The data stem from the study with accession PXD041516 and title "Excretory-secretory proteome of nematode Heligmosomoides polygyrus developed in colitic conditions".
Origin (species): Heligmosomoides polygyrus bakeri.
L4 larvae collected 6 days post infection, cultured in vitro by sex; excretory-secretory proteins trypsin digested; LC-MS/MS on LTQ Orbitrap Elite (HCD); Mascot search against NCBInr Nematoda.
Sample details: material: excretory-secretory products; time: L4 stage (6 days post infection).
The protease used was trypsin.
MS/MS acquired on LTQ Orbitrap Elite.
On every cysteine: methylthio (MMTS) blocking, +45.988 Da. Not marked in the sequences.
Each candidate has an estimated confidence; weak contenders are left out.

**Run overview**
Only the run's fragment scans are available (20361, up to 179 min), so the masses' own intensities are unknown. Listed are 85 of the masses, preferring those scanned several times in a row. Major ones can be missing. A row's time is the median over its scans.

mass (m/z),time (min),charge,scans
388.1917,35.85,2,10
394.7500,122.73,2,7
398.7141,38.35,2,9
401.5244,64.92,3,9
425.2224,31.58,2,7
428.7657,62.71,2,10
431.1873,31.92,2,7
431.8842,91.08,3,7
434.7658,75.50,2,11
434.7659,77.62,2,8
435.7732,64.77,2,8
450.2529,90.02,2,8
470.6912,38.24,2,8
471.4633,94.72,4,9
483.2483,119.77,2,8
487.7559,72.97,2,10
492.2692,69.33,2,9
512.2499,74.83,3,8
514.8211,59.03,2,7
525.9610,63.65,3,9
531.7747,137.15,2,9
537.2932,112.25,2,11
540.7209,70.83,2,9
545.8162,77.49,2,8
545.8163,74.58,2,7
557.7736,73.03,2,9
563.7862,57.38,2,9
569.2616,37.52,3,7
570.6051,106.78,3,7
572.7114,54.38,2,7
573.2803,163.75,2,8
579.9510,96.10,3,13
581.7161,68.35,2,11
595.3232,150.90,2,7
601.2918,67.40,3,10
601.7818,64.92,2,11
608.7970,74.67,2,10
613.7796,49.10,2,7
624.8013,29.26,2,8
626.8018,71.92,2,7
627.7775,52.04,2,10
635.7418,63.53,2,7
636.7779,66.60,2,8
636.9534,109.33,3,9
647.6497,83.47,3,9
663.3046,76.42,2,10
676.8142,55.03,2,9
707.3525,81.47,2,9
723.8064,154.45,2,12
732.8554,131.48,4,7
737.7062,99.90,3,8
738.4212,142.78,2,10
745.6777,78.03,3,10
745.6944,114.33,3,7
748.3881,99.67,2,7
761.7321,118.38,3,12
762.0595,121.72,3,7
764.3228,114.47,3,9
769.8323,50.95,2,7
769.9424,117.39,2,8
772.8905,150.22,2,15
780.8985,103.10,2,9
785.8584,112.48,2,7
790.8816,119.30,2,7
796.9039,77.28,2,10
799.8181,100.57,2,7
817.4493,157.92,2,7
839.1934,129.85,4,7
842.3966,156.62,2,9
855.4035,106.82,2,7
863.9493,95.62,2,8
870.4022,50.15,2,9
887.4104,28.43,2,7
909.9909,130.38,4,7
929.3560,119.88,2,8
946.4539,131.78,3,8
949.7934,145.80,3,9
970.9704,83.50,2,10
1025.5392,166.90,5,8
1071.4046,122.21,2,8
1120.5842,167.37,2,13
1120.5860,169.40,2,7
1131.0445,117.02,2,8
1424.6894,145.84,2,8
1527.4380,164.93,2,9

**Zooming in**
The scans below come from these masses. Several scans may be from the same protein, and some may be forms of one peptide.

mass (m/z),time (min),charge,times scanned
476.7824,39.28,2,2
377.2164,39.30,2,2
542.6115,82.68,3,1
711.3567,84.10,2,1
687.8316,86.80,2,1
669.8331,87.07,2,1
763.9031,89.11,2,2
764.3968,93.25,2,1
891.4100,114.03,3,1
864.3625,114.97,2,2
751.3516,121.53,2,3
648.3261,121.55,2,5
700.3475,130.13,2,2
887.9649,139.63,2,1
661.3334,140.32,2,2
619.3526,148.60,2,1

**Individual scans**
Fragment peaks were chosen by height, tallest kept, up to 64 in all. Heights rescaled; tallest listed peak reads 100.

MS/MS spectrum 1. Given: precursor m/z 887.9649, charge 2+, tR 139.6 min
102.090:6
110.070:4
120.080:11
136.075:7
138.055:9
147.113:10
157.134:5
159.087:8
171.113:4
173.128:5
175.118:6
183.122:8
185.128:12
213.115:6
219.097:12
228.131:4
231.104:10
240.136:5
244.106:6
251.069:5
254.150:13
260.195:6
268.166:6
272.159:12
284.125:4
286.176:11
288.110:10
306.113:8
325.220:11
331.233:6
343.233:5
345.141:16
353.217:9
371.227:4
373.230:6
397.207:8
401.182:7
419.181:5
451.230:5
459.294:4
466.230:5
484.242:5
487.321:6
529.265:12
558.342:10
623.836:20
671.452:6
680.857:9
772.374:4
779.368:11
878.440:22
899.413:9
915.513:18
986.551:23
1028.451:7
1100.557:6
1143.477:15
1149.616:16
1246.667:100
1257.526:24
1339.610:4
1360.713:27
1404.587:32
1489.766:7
Peak assignments: 147.113 y1; 260.195 y2; 487.321 y4; 671.452 y6; 915.513 y8; 986.551 y9; 1149.616 y10; 1246.667 y11; 623.836 y11(2+); 1360.713 y12; 680.857 y12(2+); 1489.766 y13; 185.128 b2; 286.176 b3; 529.265 b5; 268.166 b3-H2O; 397.207 b4-H2O; 157.134 a2; 345.141 internal TEN; 136.075 immonium Y
ID: IATENPYADEIANLLK [confident]
From: Laminin subunit beta-1 (HPBE_LOCUS22543, A0A3P8DH08)

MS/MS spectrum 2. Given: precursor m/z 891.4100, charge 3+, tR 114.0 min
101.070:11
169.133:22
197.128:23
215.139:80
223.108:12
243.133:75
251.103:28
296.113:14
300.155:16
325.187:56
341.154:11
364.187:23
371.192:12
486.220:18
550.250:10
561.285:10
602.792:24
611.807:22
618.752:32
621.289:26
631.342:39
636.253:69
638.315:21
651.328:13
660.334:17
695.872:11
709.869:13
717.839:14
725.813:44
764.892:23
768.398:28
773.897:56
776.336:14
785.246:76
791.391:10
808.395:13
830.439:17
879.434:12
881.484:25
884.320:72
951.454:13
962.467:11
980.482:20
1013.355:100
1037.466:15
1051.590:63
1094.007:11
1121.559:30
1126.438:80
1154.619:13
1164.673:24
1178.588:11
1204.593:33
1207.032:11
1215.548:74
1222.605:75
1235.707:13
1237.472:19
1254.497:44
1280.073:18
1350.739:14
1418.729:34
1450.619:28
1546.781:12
Peak assignments: 296.113 y2; 636.253 y5; 785.246 y6; 884.320 y7; 1013.355 y8; 1126.438 y9; 1254.497 y10; 1450.619 y12; 725.813 y12(2+); 776.336 y13(2+); 1037.466 y18(2+); 1094.007 y19(2+); 1215.548 y22(2+); 1280.073 y23(2+); 243.133 b2; 300.155 b3; 486.220 b5; 951.454 b9; 1121.559 b11; 561.285 b11(2+); 1222.605 b12; 611.807 b12(2+); 660.334 b13(2+); 1418.729 b14; 709.869 b14(2+); 1546.781 b15; 773.897 b15(2+); 830.439 b16(2+); 1237.472 y10-NH3; 618.752 y10-H2O(2+); 1207.032 y22-NH3(2+); 1204.593 b12-H2O; 651.328 b13-H2O(2+); 764.892 b15-H2O(2+); 215.139 a2; 169.133 internal PV-CO; 197.128 internal PV; 325.187 internal PVQ; 371.192 internal QIE; 101.070 immonium Q
ID: LEGGEISQHVATPVQIEVCPNECK [confident]
From: DOMON domain-containing protein (HPBE_LOCUS14315, A0A183FZU8)

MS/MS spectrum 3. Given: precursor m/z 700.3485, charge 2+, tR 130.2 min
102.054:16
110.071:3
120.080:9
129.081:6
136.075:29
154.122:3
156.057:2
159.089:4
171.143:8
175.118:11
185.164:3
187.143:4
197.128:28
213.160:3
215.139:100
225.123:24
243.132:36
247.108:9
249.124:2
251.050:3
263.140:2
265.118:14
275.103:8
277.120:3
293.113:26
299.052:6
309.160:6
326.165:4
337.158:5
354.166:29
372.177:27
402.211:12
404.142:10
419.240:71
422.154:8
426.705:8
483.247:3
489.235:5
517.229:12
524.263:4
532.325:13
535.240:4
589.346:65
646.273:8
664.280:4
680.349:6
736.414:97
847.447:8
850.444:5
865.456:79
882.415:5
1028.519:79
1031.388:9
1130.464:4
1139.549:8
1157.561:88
Peak assignments: 175.118 y1; 419.240 y3; 532.325 y4; 589.346 y5; 736.414 y6; 865.456 y7; 1028.519 y8; 1157.561 y9; 243.132 b2; 372.177 b3; 535.240 b4; 664.280 b5; 402.211 y3-NH3; 847.447 y7-H2O; 1139.549 y9-H2O; 225.123 b2-H2O; 354.166 b3-H2O; 517.229 b4-H2O; 646.273 b5-H2O; 102.054 a1; 215.139 a2; 249.124 internal EF-CO; 265.118 internal EY-CO; 275.103 internal EY-H2O; 277.120 internal EF; 293.113 internal EY; 404.142 internal EYE-H2O; 422.154 internal EYE; 120.080 immonium F; 136.075 immonium Y
ID: EIEYEFGLPFR [confident]
From: Carboxylic ester hydrolase (ACE-3, F6LW95)

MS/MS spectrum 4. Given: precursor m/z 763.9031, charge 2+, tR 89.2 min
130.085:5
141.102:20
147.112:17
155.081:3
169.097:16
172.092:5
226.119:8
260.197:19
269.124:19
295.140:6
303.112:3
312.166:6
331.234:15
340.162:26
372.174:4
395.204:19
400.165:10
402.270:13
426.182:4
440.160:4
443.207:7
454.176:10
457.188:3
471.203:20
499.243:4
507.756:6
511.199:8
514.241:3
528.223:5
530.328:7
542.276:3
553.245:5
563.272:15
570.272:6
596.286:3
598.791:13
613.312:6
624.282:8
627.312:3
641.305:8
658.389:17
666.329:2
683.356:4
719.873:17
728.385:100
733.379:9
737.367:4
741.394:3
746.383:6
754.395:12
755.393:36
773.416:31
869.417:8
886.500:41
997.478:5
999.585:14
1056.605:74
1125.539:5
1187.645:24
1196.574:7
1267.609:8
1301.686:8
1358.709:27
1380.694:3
Peak assignments: 147.112 y1; 260.197 y2; 331.234 y3; 402.270 y4; 530.328 y5; 658.389 y6; 773.416 y7; 886.500 y8; 999.585 y9; 1056.605 y10; 1187.645 y11; 1301.686 y12; 1358.709 y13; 728.385 y14(2+); 169.097 b2; 226.119 b3; 340.162 b4; 471.203 b5; 528.223 b6; 641.305 b7; 754.395 b8; 869.417 b9; 997.478 b10; 1125.539 b11; 1196.574 b12; 1267.609 b13; 1380.694 b14; 130.085 y1-NH3; 719.873 y14-NH3(2+); 454.176 b5-NH3; 511.199 b6-NH3; 624.282 b7-NH3; 737.367 b8-NH3; 141.102 a2; 312.166 a4; 443.207 a5; 613.312 a7; 755.393 parent-NH3(2+); 155.081 internal PG; 269.124 internal PGN; 303.112 internal GNM; 400.165 internal PGNM; 457.188 internal PGNMG; 570.272 internal PGNMGL
ID: APGNMGLLDQQAALK [confident]
From: Carboxylic ester hydrolase (ACE-3, F6LW95)

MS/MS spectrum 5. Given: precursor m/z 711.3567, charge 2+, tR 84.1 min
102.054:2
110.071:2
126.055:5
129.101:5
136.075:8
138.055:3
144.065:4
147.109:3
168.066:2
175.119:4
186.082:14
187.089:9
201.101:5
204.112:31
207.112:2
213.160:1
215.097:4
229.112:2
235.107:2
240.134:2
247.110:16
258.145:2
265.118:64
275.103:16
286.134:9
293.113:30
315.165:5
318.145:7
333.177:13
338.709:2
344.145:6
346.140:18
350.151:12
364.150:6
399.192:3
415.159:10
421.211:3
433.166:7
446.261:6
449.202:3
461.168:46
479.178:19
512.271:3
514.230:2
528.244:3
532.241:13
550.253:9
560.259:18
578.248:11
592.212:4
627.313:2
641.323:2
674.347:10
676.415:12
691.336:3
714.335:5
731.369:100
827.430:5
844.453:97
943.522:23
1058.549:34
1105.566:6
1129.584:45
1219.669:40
Peak assignments: 333.177 y3; 446.261 y4; 674.347 y6; 731.369 y7; 844.453 y8; 943.522 y9; 1058.549 y10; 1129.584 y11; 293.113 b2; 364.150 b3; 479.178 b4; 578.248 b5; 691.336 b6; 129.101 y1-H2O; 315.165 y3-H2O; 827.430 y8-NH3; 275.103 b2-H2O; 346.140 b3-H2O; 461.168 b4-H2O; 102.054 a1; 265.118 a2; 550.253 a5; 207.112 internal YA-CO; 213.160 internal VL; 235.107 internal YA; 449.202 internal YADV; 136.075 immonium Y
ID: EYADVLGNNLEGK [probable]
From: Carboxylic ester hydrolase (ACE-3, F6LW95)

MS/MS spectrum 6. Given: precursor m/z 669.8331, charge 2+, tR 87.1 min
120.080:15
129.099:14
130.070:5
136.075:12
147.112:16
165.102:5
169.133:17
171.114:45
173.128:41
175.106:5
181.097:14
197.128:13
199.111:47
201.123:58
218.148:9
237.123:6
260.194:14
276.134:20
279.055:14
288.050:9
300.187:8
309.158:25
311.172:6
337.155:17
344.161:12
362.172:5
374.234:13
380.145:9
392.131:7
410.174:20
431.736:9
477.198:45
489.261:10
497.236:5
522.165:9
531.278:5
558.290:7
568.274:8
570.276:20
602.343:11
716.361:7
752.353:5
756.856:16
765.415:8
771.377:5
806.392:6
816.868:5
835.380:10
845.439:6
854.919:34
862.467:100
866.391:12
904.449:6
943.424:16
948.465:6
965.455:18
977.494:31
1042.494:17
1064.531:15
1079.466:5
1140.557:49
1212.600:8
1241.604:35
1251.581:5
Peak assignments: 147.112 y1; 260.194 y2; 489.261 y4; 602.343 y5; 765.415 y6; 862.467 y7; 431.736 y7(2+); 977.494 y8; 1140.557 y9; 1241.604 y10; 362.172 b3; 477.198 b4; 1079.466 b9; 845.439 y7-NH3; 181.097 b2-H2O; 344.161 b3-H2O; 171.114 a2; 380.145 internal TYD; 716.361 internal PYLDNL; 136.075 immonium Y
ID: PTYDPYLDNLK [confident]
From: SHSP domain-containing protein (HPBE_LOCUS8391, A0A3P7ZEC2)

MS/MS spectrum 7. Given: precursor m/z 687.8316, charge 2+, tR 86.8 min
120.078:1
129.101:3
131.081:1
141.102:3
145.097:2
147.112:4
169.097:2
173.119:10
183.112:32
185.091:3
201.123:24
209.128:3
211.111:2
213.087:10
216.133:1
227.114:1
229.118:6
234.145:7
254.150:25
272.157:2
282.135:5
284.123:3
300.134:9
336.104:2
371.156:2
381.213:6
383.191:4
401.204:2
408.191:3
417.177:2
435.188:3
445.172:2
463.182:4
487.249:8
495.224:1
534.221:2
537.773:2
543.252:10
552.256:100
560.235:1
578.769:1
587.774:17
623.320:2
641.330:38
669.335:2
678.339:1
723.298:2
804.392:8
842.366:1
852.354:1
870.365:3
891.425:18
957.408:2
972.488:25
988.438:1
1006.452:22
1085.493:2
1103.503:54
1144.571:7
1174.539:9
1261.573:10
Peak assignments: 147.112 y1; 234.145 y2; 381.213 y3; 641.330 y5; 804.392 y6; 891.425 y7; 1006.452 y8; 1103.503 y9; 552.256 y9(2+); 1174.539 y10; 587.774 y10(2+); 1261.573 y11; 201.123 b2; 272.157 b3; 129.101 y1-H2O; 216.133 y2-H2O; 623.320 y5-H2O; 988.438 y8-H2O; 1085.493 y9-H2O; 543.252 y9-H2O(2+); 578.769 y10-H2O(2+); 183.112 b2-H2O; 254.150 b3-H2O; 141.102 internal AP-CO; 169.097 internal AP; 185.091 internal PD-CO; 213.087 internal PD; 284.123 internal APD; 371.156 internal SAPD; 408.191 internal PYF; 463.182 internal PDSY; 495.224 internal PYFS; 560.235 internal PDSYP; 723.298 internal PDSYPY
ID: LSAPDSYPYFSK [confident]
From: Carboxylic ester hydrolase (ACE-3, F6LW95)

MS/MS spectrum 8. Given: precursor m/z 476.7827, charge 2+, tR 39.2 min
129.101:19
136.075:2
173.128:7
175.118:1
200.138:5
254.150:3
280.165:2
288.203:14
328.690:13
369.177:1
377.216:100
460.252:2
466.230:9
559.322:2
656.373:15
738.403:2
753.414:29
Peak assignments: 175.118 y1; 288.203 y2; 460.252 y4; 559.322 y5; 280.165 y5(2+); 656.373 y6; 328.690 y6(2+); 753.414 y7; 377.216 y7(2+); 200.138 b2; 254.150 internal PVG; 369.177 internal PVGD; 466.230 internal PPVGD
ID: AKPPVGDLR [confident]
From: Carboxylic ester hydrolase (ACE-3, F6LW95)

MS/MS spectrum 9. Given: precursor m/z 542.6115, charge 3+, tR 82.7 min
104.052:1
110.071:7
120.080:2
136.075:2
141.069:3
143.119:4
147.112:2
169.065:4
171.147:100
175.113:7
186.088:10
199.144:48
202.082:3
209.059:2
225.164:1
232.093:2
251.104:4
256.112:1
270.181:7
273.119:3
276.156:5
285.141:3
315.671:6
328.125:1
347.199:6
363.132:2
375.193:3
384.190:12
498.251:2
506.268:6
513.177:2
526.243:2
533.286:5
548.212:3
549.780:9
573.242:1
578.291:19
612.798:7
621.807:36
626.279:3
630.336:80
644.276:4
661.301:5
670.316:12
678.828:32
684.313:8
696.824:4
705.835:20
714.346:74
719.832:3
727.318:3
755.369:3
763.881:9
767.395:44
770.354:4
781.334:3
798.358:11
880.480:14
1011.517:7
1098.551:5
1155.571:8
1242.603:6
Peak assignments: 533.286 y4; 630.336 y5; 315.671 y5(2+); 767.395 y6; 880.480 y7; 1011.517 y8; 506.268 y8(2+); 1098.551 y9; 549.780 y9(2+); 1155.571 y10; 578.291 y10(2+); 1242.603 y11; 621.807 y11(2+); 678.828 y12(2+); 714.346 y13(2+); 763.881 y14(2+); 199.144 b2; 270.181 b3; 375.193 y6-H2O(2+); 612.798 y11-H2O(2+); 670.316 y12-NH3(2+); 705.835 y13-NH3(2+); 755.369 y14-NH3(2+); 171.147 a2; 186.088 internal AN; 202.082 internal NS; 232.093 internal SGS; 273.119 internal ANS; 363.132 internal SGSM; 104.052 immonium M; 110.071 immonium H
ID: VVANSGSMIHPWATR [confident]
From: a variant or close relative of Carboxylic ester hydrolase (ACE-3, F6LW95)

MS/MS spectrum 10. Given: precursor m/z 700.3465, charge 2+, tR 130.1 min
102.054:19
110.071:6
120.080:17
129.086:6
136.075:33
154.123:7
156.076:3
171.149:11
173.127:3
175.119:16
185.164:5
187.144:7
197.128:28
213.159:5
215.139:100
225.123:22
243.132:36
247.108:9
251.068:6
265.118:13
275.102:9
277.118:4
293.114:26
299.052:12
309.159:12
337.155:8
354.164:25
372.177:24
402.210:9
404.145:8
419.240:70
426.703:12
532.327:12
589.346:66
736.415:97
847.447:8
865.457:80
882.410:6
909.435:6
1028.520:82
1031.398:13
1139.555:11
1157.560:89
Same precursor as scan 3 and at about the same time. Recurring here: that scan's y1, y3, y4, y5, y6, y7, y8 and y9.
Peak assignments: 175.119 y1; 419.240 y3; 532.327 y4; 589.346 y5; 736.415 y6; 865.457 y7; 1028.520 y8; 1157.560 y9; 243.132 b2; 372.177 b3; 402.210 y3-NH3; 847.447 y7-H2O; 1139.555 y9-H2O; 225.123 b2-H2O; 354.164 b3-H2O; 102.054 a1; 215.139 a2; 265.118 internal EY-CO; 275.102 internal EY-H2O; 277.118 internal EF; 293.114 internal EY; 120.080 immonium F; 136.075 immonium Y
ID: EIEYEFGLPFR [confident]
From: Carboxylic ester hydrolase (ACE-3, F6LW95)

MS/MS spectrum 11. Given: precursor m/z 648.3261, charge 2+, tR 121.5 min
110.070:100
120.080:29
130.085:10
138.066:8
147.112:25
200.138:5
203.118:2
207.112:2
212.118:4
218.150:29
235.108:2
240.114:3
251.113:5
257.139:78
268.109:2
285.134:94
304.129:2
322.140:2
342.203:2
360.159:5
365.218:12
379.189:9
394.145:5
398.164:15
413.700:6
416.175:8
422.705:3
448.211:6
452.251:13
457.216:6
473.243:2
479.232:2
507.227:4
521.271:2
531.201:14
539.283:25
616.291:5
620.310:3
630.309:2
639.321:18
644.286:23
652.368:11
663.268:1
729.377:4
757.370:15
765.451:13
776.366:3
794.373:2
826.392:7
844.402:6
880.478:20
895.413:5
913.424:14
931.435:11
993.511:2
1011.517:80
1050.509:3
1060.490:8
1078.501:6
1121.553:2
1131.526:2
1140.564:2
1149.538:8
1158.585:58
Peak assignments: 147.112 y1; 218.150 y2; 365.218 y3; 452.251 y4; 539.283 y5; 652.368 y6; 765.451 y7; 880.478 y8; 1011.517 y9; 1158.585 y10; 285.134 b2; 416.175 b3; 531.201 b4; 644.286 b5; 757.370 b6; 379.189 b6(2+); 844.402 b7; 422.705 b7(2+); 931.435 b8; 1078.501 b9; 1149.538 b10; 130.085 y1-NH3; 200.138 y2-H2O; 521.271 y5-H2O; 993.511 y9-H2O; 398.164 b3-H2O; 826.392 b7-H2O; 413.700 b7-H2O(2+); 913.424 b8-H2O; 457.216 b8-H2O(2+); 1060.490 b9-H2O; 1131.526 b10-H2O; 257.139 a2; 616.291 a5; 729.377 a6; 1050.509 a9; 1121.553 a10; 639.321 parent-H2O(2+); 207.112 internal SF-CO; 235.108 internal SF; 304.129 internal SSF-H2O; 322.140 internal SSF; 342.203 internal DLI; 360.159 internal MDL; 394.145 internal FMD; 473.243 internal MDLI; 507.227 internal FMDL; 110.070 immonium H; 120.080 immonium F
ID: HFMDLISSFAK [confident]
From: Carboxylic ester hydrolase (ACE-3, F6LW95)

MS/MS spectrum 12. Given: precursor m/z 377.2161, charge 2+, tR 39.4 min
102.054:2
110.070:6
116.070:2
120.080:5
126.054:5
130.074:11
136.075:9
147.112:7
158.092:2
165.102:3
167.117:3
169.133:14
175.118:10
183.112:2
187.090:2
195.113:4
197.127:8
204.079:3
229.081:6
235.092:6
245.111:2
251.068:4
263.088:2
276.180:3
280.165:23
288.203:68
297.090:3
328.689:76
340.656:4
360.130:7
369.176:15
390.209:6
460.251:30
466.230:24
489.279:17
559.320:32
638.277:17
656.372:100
Relative to scan 8, this peptide measures about 199.13 Da lighter. Recurring here: scan 8's y1, y2, y4, y5, y5(2+), y6 and y6(2+).
Peak assignments: 175.118 y1; 288.203 y2; 460.251 y4; 559.320 y5; 280.165 y5(2+); 656.372 y6; 328.689 y6(2+); 195.113 b2; 466.230 b5; 158.092 y1-NH3; 167.117 a2; 169.133 internal PV-CO; 197.127 internal PV; 369.176 internal PVGD
ID: PPVGDLR [confident]
From: Carboxylic ester hydrolase (ACE-3, F6LW95)

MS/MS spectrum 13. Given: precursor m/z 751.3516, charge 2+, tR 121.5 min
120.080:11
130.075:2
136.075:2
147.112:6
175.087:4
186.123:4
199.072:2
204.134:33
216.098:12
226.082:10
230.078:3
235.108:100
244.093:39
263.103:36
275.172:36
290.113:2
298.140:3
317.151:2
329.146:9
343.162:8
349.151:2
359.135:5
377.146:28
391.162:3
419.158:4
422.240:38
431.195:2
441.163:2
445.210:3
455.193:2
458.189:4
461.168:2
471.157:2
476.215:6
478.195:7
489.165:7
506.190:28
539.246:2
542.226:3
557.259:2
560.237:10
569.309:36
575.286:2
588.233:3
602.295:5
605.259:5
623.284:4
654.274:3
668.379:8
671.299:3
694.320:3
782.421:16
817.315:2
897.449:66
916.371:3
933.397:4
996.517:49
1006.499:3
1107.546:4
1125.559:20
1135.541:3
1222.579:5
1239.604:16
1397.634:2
Peak assignments: 147.112 y1; 204.134 y2; 275.172 y3; 422.240 y4; 569.309 y5; 668.379 y6; 782.421 y7; 897.449 y8; 996.517 y9; 1125.559 y10; 1239.604 y11; 263.103 b2; 377.146 b3; 506.190 b4; 605.259 b5; 933.397 b8; 186.123 y2-H2O; 1107.546 y10-H2O; 1222.579 y11-NH3; 359.135 b3-H2O; 489.165 b4-NH3; 588.233 b5-NH3; 916.371 b8-NH3; 235.108 a2; 349.151 a3; 478.195 a4; 216.098 internal NE-CO; 226.082 internal NE-H2O; 230.078 internal DN; 244.093 internal NE; 329.146 internal VDN; 343.162 internal NEV; 391.162 internal FNE; 458.189 internal NEVD; 476.215 internal DNVF; 120.080 immonium F
ID: DFNEVDNVFFAGK [confident]
From: GOLD domain-containing protein (HPBE_LOCUS4166, A0A183FD81)

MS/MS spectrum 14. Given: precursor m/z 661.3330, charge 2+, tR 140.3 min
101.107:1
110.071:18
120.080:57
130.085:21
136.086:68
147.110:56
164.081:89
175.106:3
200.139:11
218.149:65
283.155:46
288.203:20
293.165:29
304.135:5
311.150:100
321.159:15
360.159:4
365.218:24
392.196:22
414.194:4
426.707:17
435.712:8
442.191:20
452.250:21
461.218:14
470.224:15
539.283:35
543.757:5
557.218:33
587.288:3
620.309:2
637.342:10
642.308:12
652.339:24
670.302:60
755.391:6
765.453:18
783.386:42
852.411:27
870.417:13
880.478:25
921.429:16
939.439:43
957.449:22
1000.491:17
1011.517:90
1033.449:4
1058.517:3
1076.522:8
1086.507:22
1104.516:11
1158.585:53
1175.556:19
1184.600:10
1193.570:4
Relative to scan 11, this peptide measures about 26.01 Da heavier. Shared peaks include that scan's y2, y3, y4, y5, y7, y8, y9 and y10. Shifted by that mass: scan 11's b2 to 311.150, b3 to 442.191, b4 to 557.218, b5 to 670.302, b6 to 783.386.
Peak assignments: 218.149 y2; 365.218 y3; 452.250 y4; 539.283 y5; 765.453 y7; 880.478 y8; 1011.517 y9; 1158.585 y10; 164.081 b1; 311.150 b2; 442.191 b3; 557.218 b4; 670.302 b5; 783.386 b6; 392.196 b6(2+); 870.417 b7; 435.712 b7(2+); 957.449 b8; 1104.516 b9; 1175.556 b10; 130.085 y1-NH3; 200.139 y2-H2O; 852.411 b7-H2O; 426.707 b7-H2O(2+); 939.439 b8-H2O; 470.224 b8-H2O(2+); 1086.507 b9-H2O; 543.757 b9-H2O(2+); 136.086 a1; 283.155 a2; 414.194 a3; 642.308 a5; 755.391 a6; 1076.522 a9; 360.159 internal MDL; 101.107 immonium K; 110.071 immonium H; 120.080 immonium F
ID: [Delta:H(2)C(2)]-HFMDLISSFAK [likely]
From: Carboxylic ester hydrolase (ACE-3, F6LW95), if the peptide is right

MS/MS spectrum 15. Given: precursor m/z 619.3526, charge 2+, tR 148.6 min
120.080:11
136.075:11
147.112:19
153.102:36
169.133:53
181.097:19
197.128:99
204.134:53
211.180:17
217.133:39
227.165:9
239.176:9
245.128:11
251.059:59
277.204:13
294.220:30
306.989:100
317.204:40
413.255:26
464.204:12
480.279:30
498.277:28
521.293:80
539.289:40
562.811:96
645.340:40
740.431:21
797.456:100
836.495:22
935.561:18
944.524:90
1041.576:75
Peak assignments: 147.112 y1; 204.134 y2; 480.279 y4; 740.431 y6; 797.456 y7; 944.524 y8; 1041.576 y9; 521.293 y9(2+); 197.128 b2; 498.277 b5; 645.340 b6; 169.133 a2; 217.133 internal PF-CO; 245.128 internal PF; 120.080 immonium F; 136.075 immonium Y
ID: [Delta:H(2)C(2)]-LGPFGFLYLGK [likely]
From: Carboxylic ester hydrolase (ACE-3, F6LW95), if the peptide is right

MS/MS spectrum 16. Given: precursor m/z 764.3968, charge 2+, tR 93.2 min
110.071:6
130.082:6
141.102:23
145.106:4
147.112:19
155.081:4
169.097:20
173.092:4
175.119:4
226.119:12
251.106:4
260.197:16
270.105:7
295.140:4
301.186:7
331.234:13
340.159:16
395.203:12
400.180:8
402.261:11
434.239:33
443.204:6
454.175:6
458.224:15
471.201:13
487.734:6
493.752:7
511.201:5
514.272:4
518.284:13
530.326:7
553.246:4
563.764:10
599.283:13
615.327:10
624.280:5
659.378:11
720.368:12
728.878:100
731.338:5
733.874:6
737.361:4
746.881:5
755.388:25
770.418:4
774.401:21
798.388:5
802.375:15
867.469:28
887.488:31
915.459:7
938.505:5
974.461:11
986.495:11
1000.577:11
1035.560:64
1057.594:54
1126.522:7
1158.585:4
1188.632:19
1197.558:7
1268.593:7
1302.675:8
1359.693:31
Compared with scan 4, this peptide measures about 0.99 Da heavier. Shared peaks include that scan's b2, b3, b4, b5, y1, y2, y3 and y5. Shifted by that mass: that scan's b11 to 1126.522, b12 to 1197.558, b13 to 1268.593, y6 to 659.378, y7 to 774.401.
Peak assignments: 147.112 y1; 260.197 y2; 331.234 y3; 530.326 y5; 659.378 y6; 774.401 y7; 887.488 y8; 1000.577 y9; 1057.594 y10; 1188.632 y11; 1302.675 y12; 1359.693 y13; 728.878 y14(2+); 169.097 b2; 226.119 b3; 340.159 b4; 471.201 b5; 1126.522 b11; 1197.558 b12; 1268.593 b13; 720.368 y14-NH3(2+); 454.175 b5-NH3; 511.201 b6-NH3; 624.280 b7-NH3; 737.361 b8-NH3; 141.102 a2; 443.204 a5; 755.388 parent-H2O(2+); 155.081 internal PG; 400.180 internal Q[Deamidated]QAA
ID: APGNMGLLDQ[Deamidated]QAALK [probable]; APGNMGLLDQQ[Deamidated]AALK [unlikely]
From: Carboxylic ester hydrolase (ACE-3, F6LW95)

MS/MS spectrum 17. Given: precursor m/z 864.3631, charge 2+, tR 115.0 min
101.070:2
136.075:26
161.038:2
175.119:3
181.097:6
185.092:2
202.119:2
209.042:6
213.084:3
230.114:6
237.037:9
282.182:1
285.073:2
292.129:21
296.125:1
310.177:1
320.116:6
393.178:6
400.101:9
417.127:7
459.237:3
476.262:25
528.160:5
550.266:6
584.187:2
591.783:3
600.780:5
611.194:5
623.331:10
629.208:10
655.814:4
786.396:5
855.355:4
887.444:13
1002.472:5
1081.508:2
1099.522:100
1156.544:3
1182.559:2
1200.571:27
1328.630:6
Peak assignments: 175.119 y1; 476.262 y4; 623.331 y5; 786.396 y6; 887.444 y7; 1002.472 y8; 1099.522 y9; 550.266 y9(2+); 1200.571 y10; 1328.630 y11; 237.037 b2; 400.101 b3; 528.160 b4; 629.208 b5; 459.237 y4-NH3; 1081.508 y9-H2O; 1182.559 y10-H2O; 591.783 y10-H2O(2+); 655.814 y11-H2O(2+); 611.194 b5-H2O; 209.042 a2; 855.355 parent-H2O(2+); 202.119 internal QT-CO; 230.114 internal QT; 292.129 internal YQ; 393.178 internal YQT; 101.070 immonium Q; 136.075 immonium Y
ID: SCYQTPDTYFPGFR [confident]
From: Carboxylic ester hydrolase (ACE-3, F6LW95)

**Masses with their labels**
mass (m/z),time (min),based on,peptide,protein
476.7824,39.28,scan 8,AKPPVGDLR,ACE-3
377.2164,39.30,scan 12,PPVGDLR,ACE-3
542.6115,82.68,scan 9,VVANSGSMIHPWATR,a variant or close relative of ACE-3
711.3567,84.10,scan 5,EYADVLGNNLEGK,ACE-3
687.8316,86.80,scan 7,LSAPDSYPYFSK,ACE-3
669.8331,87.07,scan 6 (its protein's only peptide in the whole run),PTYDPYLDNLK,SHSP domain-containing protein (A0A3P7ZEC2) (rests on one peptide)
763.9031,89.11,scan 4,APGNMGLLDQQAALK,ACE-3
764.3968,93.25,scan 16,APGNMGLLDQ[Deamidated]QAALK (site uncertain),ACE-3
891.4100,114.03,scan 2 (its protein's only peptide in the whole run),LEGGEISQHVATPVQIEVCPNECK,DOMON domain-containing protein (A0A183FZU8) (rests on one peptide)
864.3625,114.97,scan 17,SCYQTPDTYFPGFR,ACE-3
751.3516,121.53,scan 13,DFNEVDNVFFAGK,GOLD domain-containing protein (A0A183FD81)
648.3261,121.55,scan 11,HFMDLISSFAK,ACE-3
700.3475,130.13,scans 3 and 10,EIEYEFGLPFR,ACE-3
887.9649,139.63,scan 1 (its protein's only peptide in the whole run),IATENPYADEIANLLK,Laminin subunit beta-1 (A0A3P8DH08) (rests on one peptide)
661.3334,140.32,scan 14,[Delta:H(2)C(2)]-HFMDLISSFAK (uncertain),"ACE-3, if the peptide is right"
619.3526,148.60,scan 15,[Delta:H(2)C(2)]-LGPFGFLYLGK (uncertain),"ACE-3, if the peptide is right"

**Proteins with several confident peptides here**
- Scans 3, 4, 5, 7, 8, 9, 10, 11, 12, 16 and 17: 9 peptides of Carboxylic ester hydrolase (ACE-3, F6LW95) or of its close relatives. Scans 14 and 15 may belong here too.